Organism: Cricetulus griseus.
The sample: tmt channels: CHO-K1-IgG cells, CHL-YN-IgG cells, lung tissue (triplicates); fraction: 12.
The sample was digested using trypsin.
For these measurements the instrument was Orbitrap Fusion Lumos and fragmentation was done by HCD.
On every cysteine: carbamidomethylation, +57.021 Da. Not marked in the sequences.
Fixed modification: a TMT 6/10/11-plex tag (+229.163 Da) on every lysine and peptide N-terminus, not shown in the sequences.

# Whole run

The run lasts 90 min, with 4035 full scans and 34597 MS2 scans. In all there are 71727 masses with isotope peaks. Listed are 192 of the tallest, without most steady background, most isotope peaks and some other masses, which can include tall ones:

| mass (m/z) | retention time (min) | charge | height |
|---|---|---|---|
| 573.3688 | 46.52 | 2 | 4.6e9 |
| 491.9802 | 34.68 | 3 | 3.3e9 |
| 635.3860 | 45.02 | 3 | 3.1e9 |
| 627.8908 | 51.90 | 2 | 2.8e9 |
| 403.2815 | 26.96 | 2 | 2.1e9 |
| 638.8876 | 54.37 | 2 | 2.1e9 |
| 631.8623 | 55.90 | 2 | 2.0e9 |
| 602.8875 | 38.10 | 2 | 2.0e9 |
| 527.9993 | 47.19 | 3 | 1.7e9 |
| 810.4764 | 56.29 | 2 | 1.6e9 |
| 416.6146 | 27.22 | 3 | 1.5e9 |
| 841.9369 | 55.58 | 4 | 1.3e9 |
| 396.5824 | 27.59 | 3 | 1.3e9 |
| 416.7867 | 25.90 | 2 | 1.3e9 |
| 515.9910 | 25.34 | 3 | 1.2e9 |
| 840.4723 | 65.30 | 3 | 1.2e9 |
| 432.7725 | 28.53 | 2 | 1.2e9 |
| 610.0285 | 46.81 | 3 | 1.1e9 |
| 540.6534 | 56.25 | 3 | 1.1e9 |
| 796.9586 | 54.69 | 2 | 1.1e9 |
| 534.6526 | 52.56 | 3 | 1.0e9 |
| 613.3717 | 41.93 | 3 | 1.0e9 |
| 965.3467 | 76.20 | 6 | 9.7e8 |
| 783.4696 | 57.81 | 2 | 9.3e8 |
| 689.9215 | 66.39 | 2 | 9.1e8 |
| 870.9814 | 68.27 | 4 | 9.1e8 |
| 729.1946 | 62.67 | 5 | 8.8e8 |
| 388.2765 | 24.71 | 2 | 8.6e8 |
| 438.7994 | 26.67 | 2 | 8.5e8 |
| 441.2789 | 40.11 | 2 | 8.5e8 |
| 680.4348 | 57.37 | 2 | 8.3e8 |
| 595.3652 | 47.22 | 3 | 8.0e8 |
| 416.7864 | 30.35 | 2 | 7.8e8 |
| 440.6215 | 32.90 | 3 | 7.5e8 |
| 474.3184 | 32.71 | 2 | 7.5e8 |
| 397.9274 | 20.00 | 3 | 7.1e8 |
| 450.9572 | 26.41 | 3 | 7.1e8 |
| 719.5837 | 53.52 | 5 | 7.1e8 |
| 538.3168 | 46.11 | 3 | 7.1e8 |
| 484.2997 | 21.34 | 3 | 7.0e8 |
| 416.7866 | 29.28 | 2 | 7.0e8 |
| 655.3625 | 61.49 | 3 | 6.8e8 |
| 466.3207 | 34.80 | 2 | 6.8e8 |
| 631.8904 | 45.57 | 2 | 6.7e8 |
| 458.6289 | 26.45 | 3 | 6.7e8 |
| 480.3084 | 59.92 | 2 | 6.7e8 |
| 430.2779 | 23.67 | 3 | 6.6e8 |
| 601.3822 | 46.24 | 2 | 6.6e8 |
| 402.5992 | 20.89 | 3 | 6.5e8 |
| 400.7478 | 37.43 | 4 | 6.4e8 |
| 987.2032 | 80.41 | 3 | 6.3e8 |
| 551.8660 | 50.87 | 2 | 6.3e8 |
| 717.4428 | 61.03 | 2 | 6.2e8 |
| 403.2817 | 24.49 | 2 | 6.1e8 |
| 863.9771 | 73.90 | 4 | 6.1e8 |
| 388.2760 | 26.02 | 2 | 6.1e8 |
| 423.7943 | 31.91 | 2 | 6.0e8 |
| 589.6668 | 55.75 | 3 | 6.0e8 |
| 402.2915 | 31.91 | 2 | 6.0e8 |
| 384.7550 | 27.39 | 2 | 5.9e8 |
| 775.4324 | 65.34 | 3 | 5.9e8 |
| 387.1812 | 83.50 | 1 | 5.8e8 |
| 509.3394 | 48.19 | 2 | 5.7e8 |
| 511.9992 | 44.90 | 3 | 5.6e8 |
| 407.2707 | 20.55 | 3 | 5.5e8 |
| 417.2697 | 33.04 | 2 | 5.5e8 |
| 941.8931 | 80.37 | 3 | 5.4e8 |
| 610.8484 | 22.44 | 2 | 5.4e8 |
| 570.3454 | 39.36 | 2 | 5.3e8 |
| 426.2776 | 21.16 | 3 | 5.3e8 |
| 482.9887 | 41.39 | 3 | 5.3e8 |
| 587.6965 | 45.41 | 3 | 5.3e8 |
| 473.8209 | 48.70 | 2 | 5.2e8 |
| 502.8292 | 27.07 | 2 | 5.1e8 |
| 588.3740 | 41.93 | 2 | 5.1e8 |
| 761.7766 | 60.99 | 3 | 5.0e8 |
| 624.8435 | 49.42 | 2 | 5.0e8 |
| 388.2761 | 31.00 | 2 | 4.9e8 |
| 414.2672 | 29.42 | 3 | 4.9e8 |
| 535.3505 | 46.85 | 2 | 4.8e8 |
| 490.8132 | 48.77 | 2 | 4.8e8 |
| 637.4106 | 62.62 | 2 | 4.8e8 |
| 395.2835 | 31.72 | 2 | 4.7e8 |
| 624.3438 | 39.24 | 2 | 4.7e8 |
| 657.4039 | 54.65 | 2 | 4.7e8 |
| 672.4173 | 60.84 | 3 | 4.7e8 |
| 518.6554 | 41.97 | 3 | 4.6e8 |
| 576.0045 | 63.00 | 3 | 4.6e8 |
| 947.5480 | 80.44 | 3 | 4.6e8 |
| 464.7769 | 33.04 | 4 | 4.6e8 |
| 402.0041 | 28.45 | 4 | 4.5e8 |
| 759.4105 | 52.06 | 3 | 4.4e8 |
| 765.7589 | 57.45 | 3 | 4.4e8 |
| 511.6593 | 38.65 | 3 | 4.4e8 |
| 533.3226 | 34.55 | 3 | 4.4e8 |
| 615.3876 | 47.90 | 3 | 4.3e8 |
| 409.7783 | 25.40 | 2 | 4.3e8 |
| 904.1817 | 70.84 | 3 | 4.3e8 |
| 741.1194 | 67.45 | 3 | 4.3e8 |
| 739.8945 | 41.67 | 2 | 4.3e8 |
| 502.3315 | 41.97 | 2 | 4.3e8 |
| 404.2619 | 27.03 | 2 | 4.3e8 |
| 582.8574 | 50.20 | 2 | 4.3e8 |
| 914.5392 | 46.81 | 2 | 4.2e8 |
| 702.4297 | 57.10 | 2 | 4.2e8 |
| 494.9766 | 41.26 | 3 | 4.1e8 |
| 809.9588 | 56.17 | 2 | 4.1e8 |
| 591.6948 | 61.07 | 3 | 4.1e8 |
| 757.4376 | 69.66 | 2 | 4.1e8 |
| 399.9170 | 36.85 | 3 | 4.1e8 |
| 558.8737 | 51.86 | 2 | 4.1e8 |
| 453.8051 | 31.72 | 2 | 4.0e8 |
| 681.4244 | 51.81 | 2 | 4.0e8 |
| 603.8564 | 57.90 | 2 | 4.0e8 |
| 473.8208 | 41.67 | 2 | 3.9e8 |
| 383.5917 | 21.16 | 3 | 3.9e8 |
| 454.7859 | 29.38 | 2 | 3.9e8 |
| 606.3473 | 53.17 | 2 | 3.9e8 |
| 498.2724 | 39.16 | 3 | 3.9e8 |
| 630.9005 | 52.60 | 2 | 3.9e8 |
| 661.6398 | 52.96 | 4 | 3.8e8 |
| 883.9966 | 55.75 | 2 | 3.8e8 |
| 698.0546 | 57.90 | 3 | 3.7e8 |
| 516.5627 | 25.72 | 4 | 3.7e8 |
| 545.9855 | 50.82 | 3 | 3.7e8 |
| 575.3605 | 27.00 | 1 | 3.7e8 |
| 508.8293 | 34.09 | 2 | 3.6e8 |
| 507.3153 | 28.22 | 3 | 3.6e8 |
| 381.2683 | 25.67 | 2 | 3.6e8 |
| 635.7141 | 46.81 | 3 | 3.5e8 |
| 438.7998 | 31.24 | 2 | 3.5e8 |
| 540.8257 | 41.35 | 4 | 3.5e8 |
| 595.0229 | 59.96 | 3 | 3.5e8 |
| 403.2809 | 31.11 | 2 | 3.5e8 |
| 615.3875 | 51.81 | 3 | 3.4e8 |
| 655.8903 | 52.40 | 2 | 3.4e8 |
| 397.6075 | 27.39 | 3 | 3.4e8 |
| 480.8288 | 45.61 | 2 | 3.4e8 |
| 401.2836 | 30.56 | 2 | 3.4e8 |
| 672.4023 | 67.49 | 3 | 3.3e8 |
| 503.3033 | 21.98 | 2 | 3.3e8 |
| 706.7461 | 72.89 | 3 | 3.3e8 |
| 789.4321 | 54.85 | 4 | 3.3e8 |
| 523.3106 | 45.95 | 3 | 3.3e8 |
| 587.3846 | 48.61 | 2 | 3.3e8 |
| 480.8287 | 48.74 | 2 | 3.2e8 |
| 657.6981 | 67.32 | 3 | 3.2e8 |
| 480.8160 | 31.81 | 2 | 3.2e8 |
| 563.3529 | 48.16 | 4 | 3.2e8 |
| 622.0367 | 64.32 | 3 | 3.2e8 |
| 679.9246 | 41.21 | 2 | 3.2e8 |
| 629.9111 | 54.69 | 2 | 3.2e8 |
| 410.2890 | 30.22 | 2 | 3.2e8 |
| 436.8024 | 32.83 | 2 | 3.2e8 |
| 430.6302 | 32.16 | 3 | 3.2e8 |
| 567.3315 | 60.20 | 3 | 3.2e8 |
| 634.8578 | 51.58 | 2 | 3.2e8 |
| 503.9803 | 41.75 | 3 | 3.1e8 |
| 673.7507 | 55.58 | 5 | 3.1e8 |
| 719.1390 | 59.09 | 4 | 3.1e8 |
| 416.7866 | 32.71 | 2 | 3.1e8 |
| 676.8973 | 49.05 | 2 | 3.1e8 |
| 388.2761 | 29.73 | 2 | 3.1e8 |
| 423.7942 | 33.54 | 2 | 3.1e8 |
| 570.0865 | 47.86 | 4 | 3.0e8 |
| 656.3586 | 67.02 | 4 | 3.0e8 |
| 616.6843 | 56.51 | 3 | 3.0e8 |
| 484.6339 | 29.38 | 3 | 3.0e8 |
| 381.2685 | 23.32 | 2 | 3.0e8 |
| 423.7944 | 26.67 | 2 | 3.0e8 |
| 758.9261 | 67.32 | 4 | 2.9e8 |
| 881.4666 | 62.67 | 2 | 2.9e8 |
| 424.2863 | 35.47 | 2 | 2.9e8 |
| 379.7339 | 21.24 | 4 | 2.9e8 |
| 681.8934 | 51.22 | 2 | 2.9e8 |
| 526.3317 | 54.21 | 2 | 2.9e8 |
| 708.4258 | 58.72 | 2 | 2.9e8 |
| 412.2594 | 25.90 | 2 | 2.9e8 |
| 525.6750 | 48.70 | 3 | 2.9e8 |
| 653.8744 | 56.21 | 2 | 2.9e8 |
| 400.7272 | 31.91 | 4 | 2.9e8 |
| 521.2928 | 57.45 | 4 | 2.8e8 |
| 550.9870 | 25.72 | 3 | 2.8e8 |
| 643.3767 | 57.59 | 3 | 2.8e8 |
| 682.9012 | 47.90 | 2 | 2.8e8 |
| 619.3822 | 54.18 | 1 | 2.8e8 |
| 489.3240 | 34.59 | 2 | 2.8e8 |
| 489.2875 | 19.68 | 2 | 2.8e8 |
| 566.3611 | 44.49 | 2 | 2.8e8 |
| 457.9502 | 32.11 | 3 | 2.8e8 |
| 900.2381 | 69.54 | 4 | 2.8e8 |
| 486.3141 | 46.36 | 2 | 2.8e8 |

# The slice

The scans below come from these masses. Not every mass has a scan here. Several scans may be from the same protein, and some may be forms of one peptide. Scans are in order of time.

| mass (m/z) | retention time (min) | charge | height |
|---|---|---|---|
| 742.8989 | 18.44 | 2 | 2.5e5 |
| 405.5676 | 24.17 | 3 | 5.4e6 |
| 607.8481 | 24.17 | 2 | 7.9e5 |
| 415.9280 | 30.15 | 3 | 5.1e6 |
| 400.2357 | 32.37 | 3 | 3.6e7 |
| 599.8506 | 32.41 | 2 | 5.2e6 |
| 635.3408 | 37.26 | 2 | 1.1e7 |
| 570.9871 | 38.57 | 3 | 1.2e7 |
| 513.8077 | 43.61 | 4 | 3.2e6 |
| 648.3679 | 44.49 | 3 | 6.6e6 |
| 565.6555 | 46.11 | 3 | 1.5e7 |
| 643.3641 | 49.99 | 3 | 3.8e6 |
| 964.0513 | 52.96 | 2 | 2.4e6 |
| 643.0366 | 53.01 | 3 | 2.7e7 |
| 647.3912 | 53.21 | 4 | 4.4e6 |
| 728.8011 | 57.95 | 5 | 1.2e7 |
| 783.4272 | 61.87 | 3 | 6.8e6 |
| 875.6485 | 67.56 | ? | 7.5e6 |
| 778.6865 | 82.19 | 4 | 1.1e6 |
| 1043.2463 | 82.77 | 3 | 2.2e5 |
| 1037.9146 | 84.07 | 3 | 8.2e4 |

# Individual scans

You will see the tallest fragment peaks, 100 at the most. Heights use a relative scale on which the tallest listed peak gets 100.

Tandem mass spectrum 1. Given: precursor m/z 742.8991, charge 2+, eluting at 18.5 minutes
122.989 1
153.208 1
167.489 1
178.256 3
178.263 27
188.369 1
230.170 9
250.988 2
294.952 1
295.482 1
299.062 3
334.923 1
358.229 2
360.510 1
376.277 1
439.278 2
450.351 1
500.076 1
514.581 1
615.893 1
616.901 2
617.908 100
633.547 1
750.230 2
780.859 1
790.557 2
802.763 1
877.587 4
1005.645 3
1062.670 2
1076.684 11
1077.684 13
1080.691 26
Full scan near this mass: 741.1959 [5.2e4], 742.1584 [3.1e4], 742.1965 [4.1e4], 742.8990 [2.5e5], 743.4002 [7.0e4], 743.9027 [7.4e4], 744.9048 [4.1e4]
Assignment: not identified

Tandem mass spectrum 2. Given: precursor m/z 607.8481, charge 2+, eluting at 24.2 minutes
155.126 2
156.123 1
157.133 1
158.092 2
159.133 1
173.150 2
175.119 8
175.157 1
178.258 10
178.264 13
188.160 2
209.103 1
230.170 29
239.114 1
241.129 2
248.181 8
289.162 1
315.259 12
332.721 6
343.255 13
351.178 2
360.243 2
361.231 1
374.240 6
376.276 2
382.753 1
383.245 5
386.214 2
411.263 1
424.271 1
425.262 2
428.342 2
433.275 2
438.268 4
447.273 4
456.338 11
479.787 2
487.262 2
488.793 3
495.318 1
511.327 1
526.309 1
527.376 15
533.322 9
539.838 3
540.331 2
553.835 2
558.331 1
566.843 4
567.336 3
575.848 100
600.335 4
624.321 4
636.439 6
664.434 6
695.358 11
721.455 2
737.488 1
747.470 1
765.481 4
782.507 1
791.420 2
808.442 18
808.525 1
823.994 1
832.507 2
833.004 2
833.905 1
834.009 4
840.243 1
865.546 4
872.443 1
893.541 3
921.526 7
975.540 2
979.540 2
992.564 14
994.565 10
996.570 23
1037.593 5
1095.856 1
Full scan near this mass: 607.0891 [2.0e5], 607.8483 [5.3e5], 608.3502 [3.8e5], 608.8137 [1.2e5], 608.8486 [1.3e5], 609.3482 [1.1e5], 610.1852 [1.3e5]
Assignment: IIAHTQM(+15.99)R
Confidence: 0.99
From: Large ribosomal subunit protein uL3 (Rpl3, A0A8C2MUL9)
Ion assignments: 175.119 y1, 872.443 y7, 343.255 b1, 456.338 b2, 527.376 b3, 664.434 b4, 332.721 b4++, 765.481 b5, 383.245 b5++, 893.541 b6, 447.273 b6++, 158.092 y1-NH3, 386.214 y3-CH4SO, 487.262 y4-CH4SO, 624.321 y5-CH4SO, 695.358 y6-CH4SO, 808.442 y7-CH4SO, 747.470 b5-H2O, 374.240 b5-H2O++, 438.268 b6-H2O++, 315.259 a1, 428.342 a2, 636.439 a4, 737.488 a5, 865.546 a6, 575.848 prec-CH4SO++, 230.170 cleaved tag

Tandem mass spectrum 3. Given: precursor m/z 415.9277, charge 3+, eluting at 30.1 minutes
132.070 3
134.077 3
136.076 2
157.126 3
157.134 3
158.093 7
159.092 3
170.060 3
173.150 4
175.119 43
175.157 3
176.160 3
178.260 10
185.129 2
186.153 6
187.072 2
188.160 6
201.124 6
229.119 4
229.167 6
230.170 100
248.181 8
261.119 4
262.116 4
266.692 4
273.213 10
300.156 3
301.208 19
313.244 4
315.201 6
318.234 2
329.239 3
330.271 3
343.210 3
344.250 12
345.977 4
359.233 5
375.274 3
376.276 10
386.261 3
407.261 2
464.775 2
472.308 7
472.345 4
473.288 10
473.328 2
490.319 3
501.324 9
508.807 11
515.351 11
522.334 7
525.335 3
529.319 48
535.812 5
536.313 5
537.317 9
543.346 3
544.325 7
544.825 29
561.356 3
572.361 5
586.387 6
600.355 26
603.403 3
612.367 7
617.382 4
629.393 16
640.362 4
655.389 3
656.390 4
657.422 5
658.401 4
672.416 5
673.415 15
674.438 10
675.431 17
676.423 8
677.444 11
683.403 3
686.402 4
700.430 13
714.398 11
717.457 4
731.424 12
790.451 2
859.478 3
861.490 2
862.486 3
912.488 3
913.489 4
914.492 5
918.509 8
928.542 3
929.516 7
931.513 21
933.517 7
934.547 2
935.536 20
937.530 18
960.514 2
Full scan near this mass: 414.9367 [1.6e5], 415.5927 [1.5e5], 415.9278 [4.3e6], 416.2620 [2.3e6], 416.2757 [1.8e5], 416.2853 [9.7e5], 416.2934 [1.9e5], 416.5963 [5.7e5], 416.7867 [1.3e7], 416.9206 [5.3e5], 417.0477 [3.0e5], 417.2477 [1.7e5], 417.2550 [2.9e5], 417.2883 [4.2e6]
Assignment: ADLANKR
Confidence: 0.95
From: small monomeric GTPase (Rab5b, G3HRK4)
Ion assignments: 175.119 y1, 266.692 y2++, 717.457 y4, 359.233 y4++, 473.288 y6++, 301.208 b1, 529.319 b3, 600.355 b4, 714.398 b5, 158.093 y1-NH3, 515.351 y2-NH3, 629.393 y3-NH3, 315.201 y3-NH3++, 700.430 y4-NH3, 407.261 y5-NH3++, 928.542 y6-NH3, 464.775 y6-NH3++, 273.213 a1, 501.324 a3, 572.361 a4, 686.402 a5, 300.156 int DLA, 543.346 int ANK, 230.170 cleaved tag

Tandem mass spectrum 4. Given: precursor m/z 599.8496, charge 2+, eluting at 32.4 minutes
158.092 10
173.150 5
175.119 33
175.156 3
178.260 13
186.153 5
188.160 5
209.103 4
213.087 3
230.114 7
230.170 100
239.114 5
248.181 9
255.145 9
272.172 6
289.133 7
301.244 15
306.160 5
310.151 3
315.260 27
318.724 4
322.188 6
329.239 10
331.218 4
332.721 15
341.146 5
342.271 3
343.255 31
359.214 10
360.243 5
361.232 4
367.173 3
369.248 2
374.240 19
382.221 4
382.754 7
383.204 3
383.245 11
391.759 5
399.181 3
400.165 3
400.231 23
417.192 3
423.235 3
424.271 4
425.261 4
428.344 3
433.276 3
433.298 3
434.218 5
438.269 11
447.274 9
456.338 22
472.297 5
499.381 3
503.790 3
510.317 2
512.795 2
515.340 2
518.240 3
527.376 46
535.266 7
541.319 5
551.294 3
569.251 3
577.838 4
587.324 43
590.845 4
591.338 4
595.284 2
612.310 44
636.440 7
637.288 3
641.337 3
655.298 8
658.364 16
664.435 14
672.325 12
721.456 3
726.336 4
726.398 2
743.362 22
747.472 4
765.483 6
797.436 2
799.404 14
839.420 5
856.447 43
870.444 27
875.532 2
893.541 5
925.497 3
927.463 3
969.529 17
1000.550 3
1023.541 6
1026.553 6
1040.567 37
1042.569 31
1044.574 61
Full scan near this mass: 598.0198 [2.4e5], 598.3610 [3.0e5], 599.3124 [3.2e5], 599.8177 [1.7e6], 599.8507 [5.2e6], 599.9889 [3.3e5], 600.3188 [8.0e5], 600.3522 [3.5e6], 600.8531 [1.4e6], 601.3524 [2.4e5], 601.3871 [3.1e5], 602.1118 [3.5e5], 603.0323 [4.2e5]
Relative to scan 2, this peptide measures about 16.00 Da lighter. Shared peaks include that scan's b3, b4, b4++, b5, b5++, b6, b6++ and y1. Moved by the same mass: that scan's y7 to 856.447.
Assignment: IIAHTQMR
Confidence: 0.99
From: Large ribosomal subunit protein uL3 (Rpl3, A0A8C2MUL9)
Ion assignments: 175.119 y1, 306.160 y2, 434.218 y3, 535.266 y4, 672.325 y5, 743.362 y6, 856.447 y7, 343.255 b1, 456.338 b2, 527.376 b3, 664.435 b4, 332.721 b4++, 765.483 b5, 383.245 b5++, 893.541 b6, 447.274 b6++, 512.795 b7++, 158.092 y1-NH3, 289.133 y2-NH3, 417.192 y3-NH3, 518.240 y4-NH3, 655.298 y5-NH3, 726.336 y6-NH3, 839.420 y7-NH3, 747.472 b5-H2O, 374.240 b5-H2O++, 875.532 b6-H2O, 438.269 b6-H2O++, 503.790 b7-H2O++, 315.260 a1, 428.344 a2, 499.381 a3, 636.440 a4, 590.845 prec-H2O++, 591.338 prec-NH3++, 310.151 int AHT, 322.188 int IAH, 367.173 int HTQ, 423.235 int IAHT, 230.170 cleaved tag
Another precursor seems to contribute: VPDQGAAGVR, charge 2, m/z 599.84; its peaks: 541.319 b3, 658.364 y7, 726.398 b5, 797.436 b6, 870.444 y9, 925.497 b8

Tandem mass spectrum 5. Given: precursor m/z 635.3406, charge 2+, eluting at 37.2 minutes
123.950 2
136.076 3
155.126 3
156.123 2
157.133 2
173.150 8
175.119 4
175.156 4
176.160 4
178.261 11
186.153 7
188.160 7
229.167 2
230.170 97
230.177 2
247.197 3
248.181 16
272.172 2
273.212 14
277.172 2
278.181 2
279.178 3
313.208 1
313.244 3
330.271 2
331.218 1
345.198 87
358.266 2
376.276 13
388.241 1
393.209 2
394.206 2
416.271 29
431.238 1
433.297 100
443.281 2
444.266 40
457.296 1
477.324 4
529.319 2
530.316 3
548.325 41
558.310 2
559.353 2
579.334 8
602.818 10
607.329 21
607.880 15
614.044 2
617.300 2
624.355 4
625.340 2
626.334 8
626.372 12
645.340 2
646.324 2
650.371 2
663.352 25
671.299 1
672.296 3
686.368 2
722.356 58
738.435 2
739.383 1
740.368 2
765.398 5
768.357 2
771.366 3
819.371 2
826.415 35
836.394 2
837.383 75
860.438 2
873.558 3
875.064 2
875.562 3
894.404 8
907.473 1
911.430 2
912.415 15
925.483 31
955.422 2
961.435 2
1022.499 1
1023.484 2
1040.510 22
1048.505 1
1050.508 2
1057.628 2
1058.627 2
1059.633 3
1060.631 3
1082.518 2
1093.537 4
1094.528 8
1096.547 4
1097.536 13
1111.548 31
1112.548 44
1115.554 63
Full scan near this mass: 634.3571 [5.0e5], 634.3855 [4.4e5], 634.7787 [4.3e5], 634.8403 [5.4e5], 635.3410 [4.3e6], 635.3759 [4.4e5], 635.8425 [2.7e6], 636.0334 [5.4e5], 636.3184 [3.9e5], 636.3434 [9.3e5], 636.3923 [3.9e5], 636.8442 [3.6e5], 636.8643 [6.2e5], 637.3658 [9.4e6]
Assignment: DVYDDGK
Confidence: 0.99
From: non-specific serine/threonine protein kinase (H671_xg19889, A0A061I1H8)
Ion assignments: 376.276 y1, 433.297 y2, 548.325 y3, 663.352 y4, 826.415 y5, 925.483 y6, 345.198 b1, 444.266 b2, 607.329 b3, 722.356 b4, 837.383 b5, 894.404 b6, 358.266 y1-H2O, 530.316 y3-H2O, 645.340 y4-H2O, 646.324 y4-NH3, 907.473 y6-H2O, 819.371 b5-H2O, 416.271 a2, 579.334 a3, 626.334 prec-H2O++, 136.076 Y immonium, 230.170 cleaved tag

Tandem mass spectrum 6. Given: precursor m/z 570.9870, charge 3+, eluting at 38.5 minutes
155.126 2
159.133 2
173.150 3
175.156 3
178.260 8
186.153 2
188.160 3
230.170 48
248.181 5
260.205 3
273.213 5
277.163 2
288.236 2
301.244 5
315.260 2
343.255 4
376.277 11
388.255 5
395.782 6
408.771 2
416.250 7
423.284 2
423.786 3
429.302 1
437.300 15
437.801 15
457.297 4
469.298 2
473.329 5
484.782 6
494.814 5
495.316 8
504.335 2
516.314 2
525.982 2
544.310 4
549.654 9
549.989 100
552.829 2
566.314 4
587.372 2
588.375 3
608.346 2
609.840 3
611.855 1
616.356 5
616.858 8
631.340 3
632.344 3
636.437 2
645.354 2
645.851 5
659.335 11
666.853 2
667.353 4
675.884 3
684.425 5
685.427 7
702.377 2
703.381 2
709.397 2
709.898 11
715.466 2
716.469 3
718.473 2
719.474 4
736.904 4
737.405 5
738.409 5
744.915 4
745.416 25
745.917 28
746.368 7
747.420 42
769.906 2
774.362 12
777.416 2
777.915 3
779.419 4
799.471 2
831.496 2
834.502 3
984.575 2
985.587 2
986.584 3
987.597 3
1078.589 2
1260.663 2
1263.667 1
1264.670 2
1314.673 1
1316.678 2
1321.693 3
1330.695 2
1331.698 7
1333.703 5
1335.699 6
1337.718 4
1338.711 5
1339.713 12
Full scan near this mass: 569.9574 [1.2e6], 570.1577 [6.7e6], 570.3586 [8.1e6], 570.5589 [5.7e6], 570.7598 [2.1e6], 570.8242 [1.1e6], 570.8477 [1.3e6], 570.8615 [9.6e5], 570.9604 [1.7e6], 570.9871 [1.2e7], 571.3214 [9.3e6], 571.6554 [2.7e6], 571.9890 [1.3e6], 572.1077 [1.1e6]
Assignment: WQDDM(+15.99)GKK
Confidence: 0.90
From: Large ribosomal subunit protein uL3 (Rpl3, A0A8C2MUL9)
Ion assignments: 376.277 y1, 395.782 y3++, 469.298 y4++, 416.250 b1, 544.310 b2, 659.335 b3, 774.362 b4, 437.300 y4-CH4SO++, 388.255 a1, 516.314 a2, 631.340 a3, 746.368 a4, 549.654 prec-CH4SO+++, 230.170 cleaved tag, 437.801 y4-CH4SO++ M+1

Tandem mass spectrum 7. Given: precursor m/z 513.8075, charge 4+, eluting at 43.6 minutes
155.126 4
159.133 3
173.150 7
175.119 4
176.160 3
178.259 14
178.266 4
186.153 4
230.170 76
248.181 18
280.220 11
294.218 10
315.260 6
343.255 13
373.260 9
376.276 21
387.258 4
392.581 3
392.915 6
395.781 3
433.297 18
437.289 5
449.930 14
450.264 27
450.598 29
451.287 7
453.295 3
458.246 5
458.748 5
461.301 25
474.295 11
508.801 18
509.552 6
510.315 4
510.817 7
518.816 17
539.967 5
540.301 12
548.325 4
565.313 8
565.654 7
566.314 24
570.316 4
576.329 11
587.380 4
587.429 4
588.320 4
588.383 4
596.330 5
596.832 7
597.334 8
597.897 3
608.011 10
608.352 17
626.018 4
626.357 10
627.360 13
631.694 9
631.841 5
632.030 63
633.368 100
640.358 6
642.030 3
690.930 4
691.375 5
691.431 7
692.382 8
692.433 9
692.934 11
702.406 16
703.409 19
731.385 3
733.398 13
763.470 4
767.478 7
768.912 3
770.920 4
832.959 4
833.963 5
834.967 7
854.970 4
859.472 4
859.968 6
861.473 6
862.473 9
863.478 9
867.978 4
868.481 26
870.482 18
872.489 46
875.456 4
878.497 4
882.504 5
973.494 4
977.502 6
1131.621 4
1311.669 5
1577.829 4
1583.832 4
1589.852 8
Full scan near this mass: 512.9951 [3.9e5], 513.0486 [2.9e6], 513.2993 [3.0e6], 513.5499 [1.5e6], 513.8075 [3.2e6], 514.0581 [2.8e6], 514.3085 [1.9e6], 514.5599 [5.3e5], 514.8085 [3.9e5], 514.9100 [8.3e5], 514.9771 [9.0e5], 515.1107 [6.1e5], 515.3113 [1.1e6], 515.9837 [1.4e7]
Assignment: KWQDDMGKK
Confidence: 0.98
From: Large ribosomal subunit protein uL3 (Rpl3, A0A8C2MUL9)
Ion assignments: 376.276 y1, 395.781 y3++, 461.301 y4++, 518.816 y5++, 576.329 y6++, 640.358 y7++, 733.398 y8++, 587.429 b1, 294.218 b1++, 387.258 b2++, 451.287 b3++, 508.801 b4++, 1131.621 b5, 566.314 b5++, 509.552 prec-NH3++++, 230.170 cleaved tag

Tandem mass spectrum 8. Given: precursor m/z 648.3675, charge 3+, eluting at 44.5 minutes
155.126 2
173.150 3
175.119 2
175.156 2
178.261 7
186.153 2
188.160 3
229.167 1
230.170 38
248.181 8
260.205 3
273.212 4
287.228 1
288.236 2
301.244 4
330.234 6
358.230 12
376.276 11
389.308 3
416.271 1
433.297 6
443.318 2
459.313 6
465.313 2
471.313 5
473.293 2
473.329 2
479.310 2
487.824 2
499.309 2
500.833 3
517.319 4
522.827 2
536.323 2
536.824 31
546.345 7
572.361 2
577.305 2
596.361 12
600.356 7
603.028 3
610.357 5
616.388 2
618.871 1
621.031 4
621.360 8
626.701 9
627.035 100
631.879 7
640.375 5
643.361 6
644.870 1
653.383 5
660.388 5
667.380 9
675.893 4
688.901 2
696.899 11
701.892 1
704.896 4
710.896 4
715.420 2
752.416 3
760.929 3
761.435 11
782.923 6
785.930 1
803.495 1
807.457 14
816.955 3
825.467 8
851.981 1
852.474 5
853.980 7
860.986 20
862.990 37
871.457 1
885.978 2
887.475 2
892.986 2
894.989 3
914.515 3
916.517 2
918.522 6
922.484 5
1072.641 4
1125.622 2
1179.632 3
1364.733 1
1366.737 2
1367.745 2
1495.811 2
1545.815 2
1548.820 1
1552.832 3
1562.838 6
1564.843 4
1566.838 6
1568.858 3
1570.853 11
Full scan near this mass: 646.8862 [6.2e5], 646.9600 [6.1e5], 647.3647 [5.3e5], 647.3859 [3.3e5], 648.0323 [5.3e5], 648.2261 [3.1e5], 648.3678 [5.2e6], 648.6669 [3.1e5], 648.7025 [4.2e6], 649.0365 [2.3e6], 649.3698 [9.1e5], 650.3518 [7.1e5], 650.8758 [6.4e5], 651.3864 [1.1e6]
Assignment: QLEKDFNSM(+15.99)K
Confidence: 0.99
From: Large ribosomal subunit protein uL3 (Rpl3, A0A8C2MUL9)
Ion assignments: 376.276 y1, 871.457 y5, 358.230 b1, 471.313 b2, 600.356 b3, 479.310 b4++, 1072.641 b5, 536.824 b5++, 610.357 b6++, 667.380 b7++, 710.896 b8++, 459.313 y2-CH4SO, 546.345 y3-CH4SO, 660.388 y4-CH4SO, 807.457 y5-CH4SO, 922.484 y6-CH4SO, 701.892 b8-H2O++, 330.234 a1, 443.318 a2, 572.361 a3, 627.035 prec-CH4SO+++, 230.170 cleaved tag

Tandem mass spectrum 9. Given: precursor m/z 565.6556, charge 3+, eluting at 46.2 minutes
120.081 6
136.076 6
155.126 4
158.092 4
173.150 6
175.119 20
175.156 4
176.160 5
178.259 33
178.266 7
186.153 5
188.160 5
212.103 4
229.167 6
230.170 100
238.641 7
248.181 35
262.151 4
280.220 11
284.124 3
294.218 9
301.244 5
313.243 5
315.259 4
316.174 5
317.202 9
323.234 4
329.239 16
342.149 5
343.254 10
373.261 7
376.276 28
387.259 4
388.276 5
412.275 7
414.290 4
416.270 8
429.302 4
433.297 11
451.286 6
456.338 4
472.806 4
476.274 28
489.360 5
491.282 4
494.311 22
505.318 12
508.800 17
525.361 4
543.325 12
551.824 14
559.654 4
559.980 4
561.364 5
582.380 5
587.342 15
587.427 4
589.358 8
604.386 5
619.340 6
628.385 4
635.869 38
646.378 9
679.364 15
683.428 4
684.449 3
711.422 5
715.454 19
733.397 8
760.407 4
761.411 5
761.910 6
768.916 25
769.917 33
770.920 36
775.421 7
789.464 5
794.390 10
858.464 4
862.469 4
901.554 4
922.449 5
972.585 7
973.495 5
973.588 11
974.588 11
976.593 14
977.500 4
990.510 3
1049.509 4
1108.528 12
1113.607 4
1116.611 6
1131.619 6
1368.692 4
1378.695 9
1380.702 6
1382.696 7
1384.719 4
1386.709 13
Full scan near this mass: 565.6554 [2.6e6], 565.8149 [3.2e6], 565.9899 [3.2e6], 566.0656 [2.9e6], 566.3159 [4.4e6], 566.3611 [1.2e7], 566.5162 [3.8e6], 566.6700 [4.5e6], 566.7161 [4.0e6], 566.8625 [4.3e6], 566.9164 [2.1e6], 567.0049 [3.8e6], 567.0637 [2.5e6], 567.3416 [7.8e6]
Compared with scan 7, this peptide measures about 357.26 Da lighter. The peaks in common include scan 7's b1, b1++, b2++, b3++, b4++, b5 and y1.
Assignment: KWQDDMGK
Confidence: 0.99
From: Large ribosomal subunit protein uL3 (Rpl3, A0A8C2MUL9)
Ion assignments: 376.276 y1, 433.297 y2, 679.364 y4, 794.390 y5, 922.449 y6, 1108.528 y7, 587.427 b1, 294.218 b1++, 387.259 b2++, 451.286 b3++, 508.800 b4++, 1131.619 b5, 416.270 y2-NH3, 1113.607 b5-H2O, 559.654 prec-H2O+++, 559.980 prec-NH3+++, 230.170 cleaved tag

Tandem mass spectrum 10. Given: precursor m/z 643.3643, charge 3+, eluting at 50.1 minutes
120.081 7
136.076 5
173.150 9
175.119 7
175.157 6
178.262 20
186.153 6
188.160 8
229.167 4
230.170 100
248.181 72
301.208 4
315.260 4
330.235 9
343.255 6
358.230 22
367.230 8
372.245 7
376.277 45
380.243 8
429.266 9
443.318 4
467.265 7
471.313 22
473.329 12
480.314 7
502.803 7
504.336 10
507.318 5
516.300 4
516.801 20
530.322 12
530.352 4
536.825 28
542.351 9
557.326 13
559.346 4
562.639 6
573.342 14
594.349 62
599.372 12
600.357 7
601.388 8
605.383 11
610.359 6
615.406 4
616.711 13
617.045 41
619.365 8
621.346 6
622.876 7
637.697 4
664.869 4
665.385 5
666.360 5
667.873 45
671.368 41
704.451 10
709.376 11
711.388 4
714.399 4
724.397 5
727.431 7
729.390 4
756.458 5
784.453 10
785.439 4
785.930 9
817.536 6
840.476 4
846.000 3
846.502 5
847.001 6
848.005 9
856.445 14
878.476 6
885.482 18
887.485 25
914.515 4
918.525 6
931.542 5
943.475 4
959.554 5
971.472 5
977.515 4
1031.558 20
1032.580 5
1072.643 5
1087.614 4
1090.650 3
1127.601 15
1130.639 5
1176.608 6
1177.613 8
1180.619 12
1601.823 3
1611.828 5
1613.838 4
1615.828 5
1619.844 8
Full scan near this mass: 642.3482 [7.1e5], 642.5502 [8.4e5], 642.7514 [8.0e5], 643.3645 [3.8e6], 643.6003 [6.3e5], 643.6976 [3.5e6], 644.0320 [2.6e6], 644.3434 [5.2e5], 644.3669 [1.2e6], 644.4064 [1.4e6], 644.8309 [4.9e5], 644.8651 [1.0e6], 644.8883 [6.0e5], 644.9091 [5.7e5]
Compared with scan 8, the neutral mass is about 15.01 Da lighter. The peaks in common include that scan's b1, b2, b3, b5, b5++, b6++ and y1. Shifted by that mass: that scan's y5 to 856.445.
Assignment: QLEKDFN(+0.98)SMK
Confidence: 0.99
From: Large ribosomal subunit protein uL3 (Rpl3, A0A8C2MUL9)
Ion assignments: 376.277 y1, 507.318 y2, 594.349 y3, 709.376 y4, 856.445 y5, 971.472 y6, 664.869 y7++, 729.390 y8++, 785.930 y9++, 358.230 b1, 471.313 b2, 600.357 b3, 1072.643 b5, 536.825 b5++, 610.359 b6++, 667.873 b7++, 711.388 b8++, 330.235 a1, 443.318 a2, 120.081 F immonium, 230.170 cleaved tag

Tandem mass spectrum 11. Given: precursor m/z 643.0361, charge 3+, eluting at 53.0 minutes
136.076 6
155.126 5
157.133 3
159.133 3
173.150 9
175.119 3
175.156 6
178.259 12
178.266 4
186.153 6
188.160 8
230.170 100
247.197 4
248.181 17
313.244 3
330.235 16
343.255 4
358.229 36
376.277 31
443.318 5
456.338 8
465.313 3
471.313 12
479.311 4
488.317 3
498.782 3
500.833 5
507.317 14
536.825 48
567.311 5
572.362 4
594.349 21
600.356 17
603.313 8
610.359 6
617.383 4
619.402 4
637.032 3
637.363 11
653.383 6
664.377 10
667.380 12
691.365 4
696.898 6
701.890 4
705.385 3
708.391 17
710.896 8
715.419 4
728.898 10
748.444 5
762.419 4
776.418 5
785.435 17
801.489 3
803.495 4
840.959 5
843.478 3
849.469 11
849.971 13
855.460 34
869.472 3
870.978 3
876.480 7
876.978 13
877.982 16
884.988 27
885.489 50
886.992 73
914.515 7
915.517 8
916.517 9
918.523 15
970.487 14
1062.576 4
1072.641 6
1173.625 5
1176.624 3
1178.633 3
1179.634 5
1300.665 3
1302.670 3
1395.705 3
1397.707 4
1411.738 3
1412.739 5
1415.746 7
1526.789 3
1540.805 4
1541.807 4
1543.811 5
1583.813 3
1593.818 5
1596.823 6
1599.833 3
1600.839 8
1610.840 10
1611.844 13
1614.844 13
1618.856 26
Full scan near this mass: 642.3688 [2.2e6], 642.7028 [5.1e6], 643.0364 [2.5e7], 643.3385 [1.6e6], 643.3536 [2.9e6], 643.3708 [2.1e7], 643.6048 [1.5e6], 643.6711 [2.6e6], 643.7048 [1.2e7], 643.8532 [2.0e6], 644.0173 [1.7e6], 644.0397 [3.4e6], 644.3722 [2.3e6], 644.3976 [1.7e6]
Against scan 10, the neutral mass is about 0.98 Da lighter. The peaks in common include that scan's b2, b3, b5, b5++, b6++, y1, y2 and y3. Shifted by that mass, divided by the ion's charge: that scan's b7++ to 667.380, b8++ to 710.896, y4 to 708.391, y5 to 855.460, y6 to 970.487.
Assignment: QLEKDFNSMK
Confidence: 0.99
From: Large ribosomal subunit protein uL3 (Rpl3, A0A8C2MUL9)
Ion assignments: 376.277 y1, 507.317 y2, 594.349 y3, 708.391 y4, 855.460 y5, 970.487 y6, 664.377 y7++, 728.898 y8++, 785.435 y9++, 358.229 b1, 471.313 b2, 600.356 b3, 479.311 b4++, 1072.641 b5, 536.825 b5++, 610.359 b6++, 667.380 b7++, 710.896 b8++, 776.418 b9++, 691.365 y4-NH3, 701.890 b8-H2O++, 330.235 a1, 443.318 a2, 572.362 a3, 637.032 prec-H2O+++, 637.363 prec-NH3+++, 715.419 int LEKD, 230.170 cleaved tag

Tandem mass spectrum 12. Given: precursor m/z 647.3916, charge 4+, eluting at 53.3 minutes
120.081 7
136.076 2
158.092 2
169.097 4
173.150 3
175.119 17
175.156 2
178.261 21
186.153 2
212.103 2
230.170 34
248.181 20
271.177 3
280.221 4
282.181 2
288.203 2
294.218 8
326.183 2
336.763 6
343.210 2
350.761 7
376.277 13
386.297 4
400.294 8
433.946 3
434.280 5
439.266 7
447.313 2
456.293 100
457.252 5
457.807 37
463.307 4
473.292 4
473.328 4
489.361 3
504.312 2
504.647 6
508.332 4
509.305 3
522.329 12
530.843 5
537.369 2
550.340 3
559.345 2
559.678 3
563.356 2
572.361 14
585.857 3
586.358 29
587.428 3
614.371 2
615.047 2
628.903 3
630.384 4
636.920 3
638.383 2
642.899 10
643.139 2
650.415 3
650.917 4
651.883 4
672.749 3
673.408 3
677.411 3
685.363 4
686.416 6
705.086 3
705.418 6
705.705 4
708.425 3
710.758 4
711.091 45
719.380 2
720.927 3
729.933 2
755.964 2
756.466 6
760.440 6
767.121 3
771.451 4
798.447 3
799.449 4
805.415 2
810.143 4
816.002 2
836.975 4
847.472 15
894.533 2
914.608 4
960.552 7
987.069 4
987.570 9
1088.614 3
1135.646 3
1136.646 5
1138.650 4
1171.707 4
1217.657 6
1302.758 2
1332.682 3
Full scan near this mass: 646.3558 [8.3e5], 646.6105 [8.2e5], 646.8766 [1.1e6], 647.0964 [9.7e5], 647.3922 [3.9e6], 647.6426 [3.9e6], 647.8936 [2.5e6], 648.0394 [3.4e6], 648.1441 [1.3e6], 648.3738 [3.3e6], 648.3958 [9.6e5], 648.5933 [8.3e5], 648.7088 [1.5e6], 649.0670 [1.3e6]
Assignment: KLVDEQLSSTVKDPAIR
Confidence: 0.99
From: sn-1-specific diacylglycerol lipase ABHD11 (Abhd11, A0A3L7HLP5)
Ion assignments: 175.119 y1, 288.203 y2, 456.293 y4, 1302.758 y10, 651.883 y10++, 708.425 y11++, 836.975 y13++, 587.428 b1, 294.218 b1++, 350.761 b2++, 400.294 b3++, 914.608 b4, 457.807 b4++, 522.329 b5++, 1171.707 b6, 586.358 b6++, 642.899 b7++, 686.416 b8++, 729.933 b9++, 672.749 b12+++, 711.091 b13+++, 767.121 b15+++, 158.092 y1-NH3, 271.177 y2-NH3, 439.266 y4-NH3, 677.411 b8-H2O++, 720.927 b9-H2O++, 771.451 b10-H2O++, 643.139 prec-NH3++++, 169.097 int PA, 282.181 int PAI, 473.292 int KD, 572.361 int VKD, 673.408 int TVKD, 230.170 cleaved tag

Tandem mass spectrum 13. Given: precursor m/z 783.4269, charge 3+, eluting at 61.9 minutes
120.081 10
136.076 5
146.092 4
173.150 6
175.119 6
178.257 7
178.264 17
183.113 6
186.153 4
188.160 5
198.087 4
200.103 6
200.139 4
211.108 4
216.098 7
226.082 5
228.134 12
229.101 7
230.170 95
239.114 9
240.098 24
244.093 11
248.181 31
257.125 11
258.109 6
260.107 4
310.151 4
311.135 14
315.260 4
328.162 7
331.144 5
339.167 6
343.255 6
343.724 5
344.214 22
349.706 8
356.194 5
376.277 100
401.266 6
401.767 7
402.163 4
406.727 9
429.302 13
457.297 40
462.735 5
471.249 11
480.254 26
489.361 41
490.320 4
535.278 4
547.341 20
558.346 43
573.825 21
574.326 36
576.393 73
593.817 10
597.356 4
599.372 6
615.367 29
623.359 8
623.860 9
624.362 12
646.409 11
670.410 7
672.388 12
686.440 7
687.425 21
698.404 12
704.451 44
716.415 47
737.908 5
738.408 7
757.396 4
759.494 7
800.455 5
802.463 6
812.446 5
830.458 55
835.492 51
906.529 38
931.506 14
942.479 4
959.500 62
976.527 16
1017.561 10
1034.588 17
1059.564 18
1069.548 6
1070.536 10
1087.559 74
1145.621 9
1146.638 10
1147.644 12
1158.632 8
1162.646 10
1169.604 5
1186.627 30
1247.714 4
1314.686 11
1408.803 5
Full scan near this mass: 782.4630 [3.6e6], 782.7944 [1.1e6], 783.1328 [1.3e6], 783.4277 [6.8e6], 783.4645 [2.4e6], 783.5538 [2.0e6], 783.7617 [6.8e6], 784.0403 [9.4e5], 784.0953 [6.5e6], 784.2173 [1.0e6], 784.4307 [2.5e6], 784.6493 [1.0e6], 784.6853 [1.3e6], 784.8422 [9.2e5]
Assignment: NITGTNEQVQQAMQSLK
Confidence: 0.99
From: Pseudouridylate synthase 7 homolog (H671_1g3069, A0A061IP45)
Ion assignments: 376.277 y1, 489.361 y2, 576.393 y3, 704.451 y4, 835.492 y5, 906.529 y6, 1034.588 y7, 1162.646 y8, 344.214 b1, 457.297 b2, 558.346 b3, 615.367 b4, 716.415 b5, 830.458 b6, 959.500 b7, 1087.559 b8, 1186.627 b9, 1314.686 b10, 686.440 y4-H2O, 687.425 y4-NH3, 343.724 y4-H2O++, 1017.561 y7-NH3, 1145.621 y8-NH3, 597.356 b4-H2O, 698.404 b5-H2O, 812.446 b6-H2O, 942.479 b7-NH3, 1069.548 b8-H2O, 1070.536 b8-NH3, 1169.604 b9-NH3, 429.302 a2, 802.463 a6, 931.506 a7, 1059.564 a8, 1158.632 a9, 198.087 int TN-H2O, 200.103 int QA, 200.139 int QV-CO, 216.098 int TN, 226.082 int NE-H2O, 228.134 int QV, 240.098 int EQ-H2O, 244.093 int NE, 257.125 int QQ, 258.109 int EQ, 260.107 int MQ, 328.162 int QQA, 331.144 int QAM, 356.194 int QVQ, 402.163 int GTNE, 230.170 cleaved tag
Another precursor seems to contribute: VKDTEDVPMILVGNK, charge 3, m/z 782.46; its peaks: 490.320 y2, 547.341 y3, 646.409 y4, 759.494 y5, 1146.638 b6

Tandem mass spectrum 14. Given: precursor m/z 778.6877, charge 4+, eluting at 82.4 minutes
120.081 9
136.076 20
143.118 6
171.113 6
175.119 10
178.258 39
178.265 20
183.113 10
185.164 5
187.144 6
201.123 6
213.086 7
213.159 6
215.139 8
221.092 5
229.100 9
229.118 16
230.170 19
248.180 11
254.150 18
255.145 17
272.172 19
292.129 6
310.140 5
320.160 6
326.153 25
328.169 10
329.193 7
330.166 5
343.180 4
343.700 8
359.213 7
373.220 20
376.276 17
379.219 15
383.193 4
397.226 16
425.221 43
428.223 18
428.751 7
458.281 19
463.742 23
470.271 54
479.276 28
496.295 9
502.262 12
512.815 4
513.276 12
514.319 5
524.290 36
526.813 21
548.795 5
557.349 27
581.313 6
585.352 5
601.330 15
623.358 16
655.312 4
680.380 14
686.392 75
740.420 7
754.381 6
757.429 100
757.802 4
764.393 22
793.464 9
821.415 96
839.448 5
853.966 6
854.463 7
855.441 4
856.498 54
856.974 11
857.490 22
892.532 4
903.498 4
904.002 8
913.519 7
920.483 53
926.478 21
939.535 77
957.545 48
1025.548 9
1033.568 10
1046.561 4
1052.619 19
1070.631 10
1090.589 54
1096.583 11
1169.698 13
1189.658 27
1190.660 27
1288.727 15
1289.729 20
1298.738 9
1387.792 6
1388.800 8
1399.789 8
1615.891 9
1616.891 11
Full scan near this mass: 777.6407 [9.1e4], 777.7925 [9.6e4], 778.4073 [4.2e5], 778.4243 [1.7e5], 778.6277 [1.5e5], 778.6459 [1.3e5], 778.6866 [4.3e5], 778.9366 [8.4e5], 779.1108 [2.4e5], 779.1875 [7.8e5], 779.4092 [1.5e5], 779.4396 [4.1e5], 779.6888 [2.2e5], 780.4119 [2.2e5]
Assignment: EVVEAVTIVETPPMVVVGIVGYVETPR
Confidence: 0.99
From: Large ribosomal subunit protein uL3 (Rpl3, A0A8C2MUL9)
Ion assignments: 175.119 y1, 272.172 y2, 373.220 y3, 502.262 y4, 601.330 y5, 764.393 y6, 821.415 y7, 920.483 y8, 1033.568 y9, 1090.589 y10, 1189.658 y11, 1288.727 y12, 1387.792 y13, 1615.891 y15, 856.974 y16++, 359.213 b1, 458.281 b2, 557.349 b3, 686.392 b4, 757.429 b5, 856.498 b6, 957.545 b7, 1070.631 b8, 1169.698 b9, 1298.738 b10, 1399.789 b11, 255.145 y2-NH3, 939.535 b7-H2O, 1052.619 b8-H2O, 143.118 int AV-CO, 171.113 int AV, 183.113 int VT-H2O, 185.164 int IV-CO, 187.144 int TI-CO, 201.123 int VT, 213.159 int IV, 215.139 int TI, 221.092 int GY, 229.100 int PM, 229.118 int VE, 320.160 int VGY, 326.153 int PPM, 328.169 int PMV, 330.166 int VET, 425.221 int PPMV, 524.290 int PPMVV, 623.358 int PPMVVV, 136.076 Y immonium, 230.170 cleaved tag, 1190.660 y11 M+1, 1289.729 y12 M+1, 1388.800 y13 M+1, 1616.891 y15 M+1

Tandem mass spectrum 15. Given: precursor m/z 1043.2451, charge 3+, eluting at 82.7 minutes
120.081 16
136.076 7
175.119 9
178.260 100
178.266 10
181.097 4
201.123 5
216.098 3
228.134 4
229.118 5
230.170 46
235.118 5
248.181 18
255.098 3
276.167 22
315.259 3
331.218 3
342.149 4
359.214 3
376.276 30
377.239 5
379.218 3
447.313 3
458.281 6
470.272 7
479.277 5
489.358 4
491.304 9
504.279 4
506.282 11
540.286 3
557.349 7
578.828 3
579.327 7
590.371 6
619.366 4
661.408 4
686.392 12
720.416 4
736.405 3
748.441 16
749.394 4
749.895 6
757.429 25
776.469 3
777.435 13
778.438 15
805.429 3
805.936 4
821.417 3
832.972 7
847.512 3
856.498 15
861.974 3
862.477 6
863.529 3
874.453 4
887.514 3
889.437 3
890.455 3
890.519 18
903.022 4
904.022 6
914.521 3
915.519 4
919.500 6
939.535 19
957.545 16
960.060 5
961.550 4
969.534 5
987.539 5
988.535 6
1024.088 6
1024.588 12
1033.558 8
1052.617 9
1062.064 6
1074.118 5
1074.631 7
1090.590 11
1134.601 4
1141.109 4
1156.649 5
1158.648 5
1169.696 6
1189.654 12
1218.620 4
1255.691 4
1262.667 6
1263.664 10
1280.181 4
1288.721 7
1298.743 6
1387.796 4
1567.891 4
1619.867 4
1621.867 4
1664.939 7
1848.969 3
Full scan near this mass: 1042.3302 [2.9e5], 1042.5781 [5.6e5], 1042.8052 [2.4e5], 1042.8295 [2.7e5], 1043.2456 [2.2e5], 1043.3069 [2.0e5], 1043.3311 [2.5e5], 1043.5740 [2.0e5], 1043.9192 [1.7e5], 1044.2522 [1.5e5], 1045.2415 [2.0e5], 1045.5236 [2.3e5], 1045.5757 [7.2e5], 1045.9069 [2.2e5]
Relative to scan 14, this peptide measures about 15.99 Da heavier. Recurring here: that scan's b10, y1, y7, y9, y10, y11, y12 and y13.
Assignment: EVVEAVTIVETPPM(+15.99)VVVGIVGYVETPR
Confidence: 0.99
From: Large ribosomal subunit protein uL3 (Rpl3, A0A8C2MUL9)
Ion assignments: 175.119 y1, 821.417 y7, 1033.558 y9, 1090.590 y10, 1189.654 y11, 1288.721 y12, 1387.796 y13, 359.214 b1, 458.281 b2, 557.349 b3, 686.392 b4, 757.429 b5, 856.498 b6, 957.545 b7, 1169.696 b9, 1298.743 b10, 1567.891 y15-CH4SO, 1664.939 y16-CH4SO, 939.535 b7-H2O, 1052.617 b8-H2O, 331.218 a1, 342.149 int PPM(+15.99), 540.286 int PPM(+15.99)VV, 136.076 Y immonium, 230.170 cleaved tag

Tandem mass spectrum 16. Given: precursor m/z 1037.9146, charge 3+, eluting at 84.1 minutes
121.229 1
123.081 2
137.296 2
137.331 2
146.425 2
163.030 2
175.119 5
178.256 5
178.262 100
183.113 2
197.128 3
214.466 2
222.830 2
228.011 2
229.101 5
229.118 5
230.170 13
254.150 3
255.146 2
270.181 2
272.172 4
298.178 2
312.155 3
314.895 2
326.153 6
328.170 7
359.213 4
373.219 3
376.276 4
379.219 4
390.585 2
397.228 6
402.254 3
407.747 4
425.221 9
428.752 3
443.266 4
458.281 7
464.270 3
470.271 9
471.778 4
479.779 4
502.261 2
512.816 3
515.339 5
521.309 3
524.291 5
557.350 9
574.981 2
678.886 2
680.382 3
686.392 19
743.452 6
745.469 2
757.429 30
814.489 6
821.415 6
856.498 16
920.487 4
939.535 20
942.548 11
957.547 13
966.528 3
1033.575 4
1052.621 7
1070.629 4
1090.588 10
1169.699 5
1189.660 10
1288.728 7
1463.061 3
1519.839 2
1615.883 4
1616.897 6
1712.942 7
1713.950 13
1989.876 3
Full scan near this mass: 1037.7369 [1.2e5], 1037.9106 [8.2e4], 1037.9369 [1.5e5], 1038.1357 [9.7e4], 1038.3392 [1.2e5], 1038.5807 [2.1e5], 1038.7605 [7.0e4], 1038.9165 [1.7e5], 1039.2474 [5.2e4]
The same neutral mass as scan 14, in a different charge state, but 2 min later. The peaks in common include scan 14's y4, y7, y8, y9, y10, y11, y12 and y15.
Assignment: EVVEAVTIVETPPMVVVGIVGYVETPR
Confidence: 0.99
From: Large ribosomal subunit protein uL3 (Rpl3, A0A8C2MUL9)
Ion assignments: 175.119 y1, 272.172 y2, 373.219 y3, 502.261 y4, 821.415 y7, 920.487 y8, 1033.575 y9, 1090.588 y10, 1189.660 y11, 1288.728 y12, 1615.883 y15, 1712.942 y16, 359.213 b1, 458.281 b2, 557.350 b3, 686.392 b4, 757.429 b5, 856.498 b6, 957.547 b7, 1070.629 b8, 1169.699 b9, 255.146 y2-NH3, 939.535 b7-H2O, 1052.621 b8-H2O, 270.181 int VGI, 326.153 int PPM, 328.170 int PMV, 425.221 int PPMV, 524.291 int PPMVV, 230.170 cleaved tag, 1616.897 y15 M+1, 1713.950 y16 M+1

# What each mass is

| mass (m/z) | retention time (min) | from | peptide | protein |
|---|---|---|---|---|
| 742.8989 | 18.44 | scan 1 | no label | - |
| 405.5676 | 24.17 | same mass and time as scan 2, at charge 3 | IIAHTQM(+15.99)R | Rpl3 |
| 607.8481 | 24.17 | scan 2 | IIAHTQM(+15.99)R | Rpl3 |
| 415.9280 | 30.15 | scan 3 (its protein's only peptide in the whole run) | ADLANKR | Rab5b (rests on one peptide) |
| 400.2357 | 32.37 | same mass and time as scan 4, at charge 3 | IIAHTQMR | Rpl3 |
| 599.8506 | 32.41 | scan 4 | IIAHTQMR | Rpl3 |
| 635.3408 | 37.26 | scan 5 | DVYDDGK | non-specific serine/threonine protein kinase (A0A061I1H8) |
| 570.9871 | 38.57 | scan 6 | WQDDM(+15.99)GKK | Rpl3 |
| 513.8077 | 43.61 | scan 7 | KWQDDMGKK | Rpl3 |
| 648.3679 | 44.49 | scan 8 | QLEKDFNSM(+15.99)K | Rpl3 |
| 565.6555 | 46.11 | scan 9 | KWQDDMGK | Rpl3 |
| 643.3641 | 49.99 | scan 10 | QLEKDFN(+0.98)SMK | Rpl3 |
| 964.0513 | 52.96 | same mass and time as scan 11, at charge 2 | QLEKDFNSMK | Rpl3 |
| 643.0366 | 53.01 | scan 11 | QLEKDFNSMK | Rpl3 |
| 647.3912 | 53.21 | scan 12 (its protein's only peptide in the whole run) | KLVDEQLSSTVKDPAIR | Abhd11 (rests on one peptide) |
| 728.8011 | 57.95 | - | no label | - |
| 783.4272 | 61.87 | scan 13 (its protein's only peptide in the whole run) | NITGTNEQVQQAMQSLK | Pseudouridylate synthase 7 homolog (A0A061IP45) (rests on one peptide) |
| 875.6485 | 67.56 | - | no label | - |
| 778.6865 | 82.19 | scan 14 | EVVEAVTIVETPPMVVVGIVGYVETPR | Rpl3 |
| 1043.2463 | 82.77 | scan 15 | EVVEAVTIVETPPM(+15.99)VVVGIVGYVETPR | Rpl3 |
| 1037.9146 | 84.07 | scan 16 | EVVEAVTIVETPPMVVVGIVGYVETPR | Rpl3 |

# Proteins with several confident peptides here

- Scans 2, 4, 6, 7, 8, 9, 10, 11, 14, 15 and 16: 6 peptides of Large ribosomal subunit protein uL3 (Rpl3, A0A8C2MUL9). These scans cover residues 72-98, 137-155 and 163-170 of its 404 residues.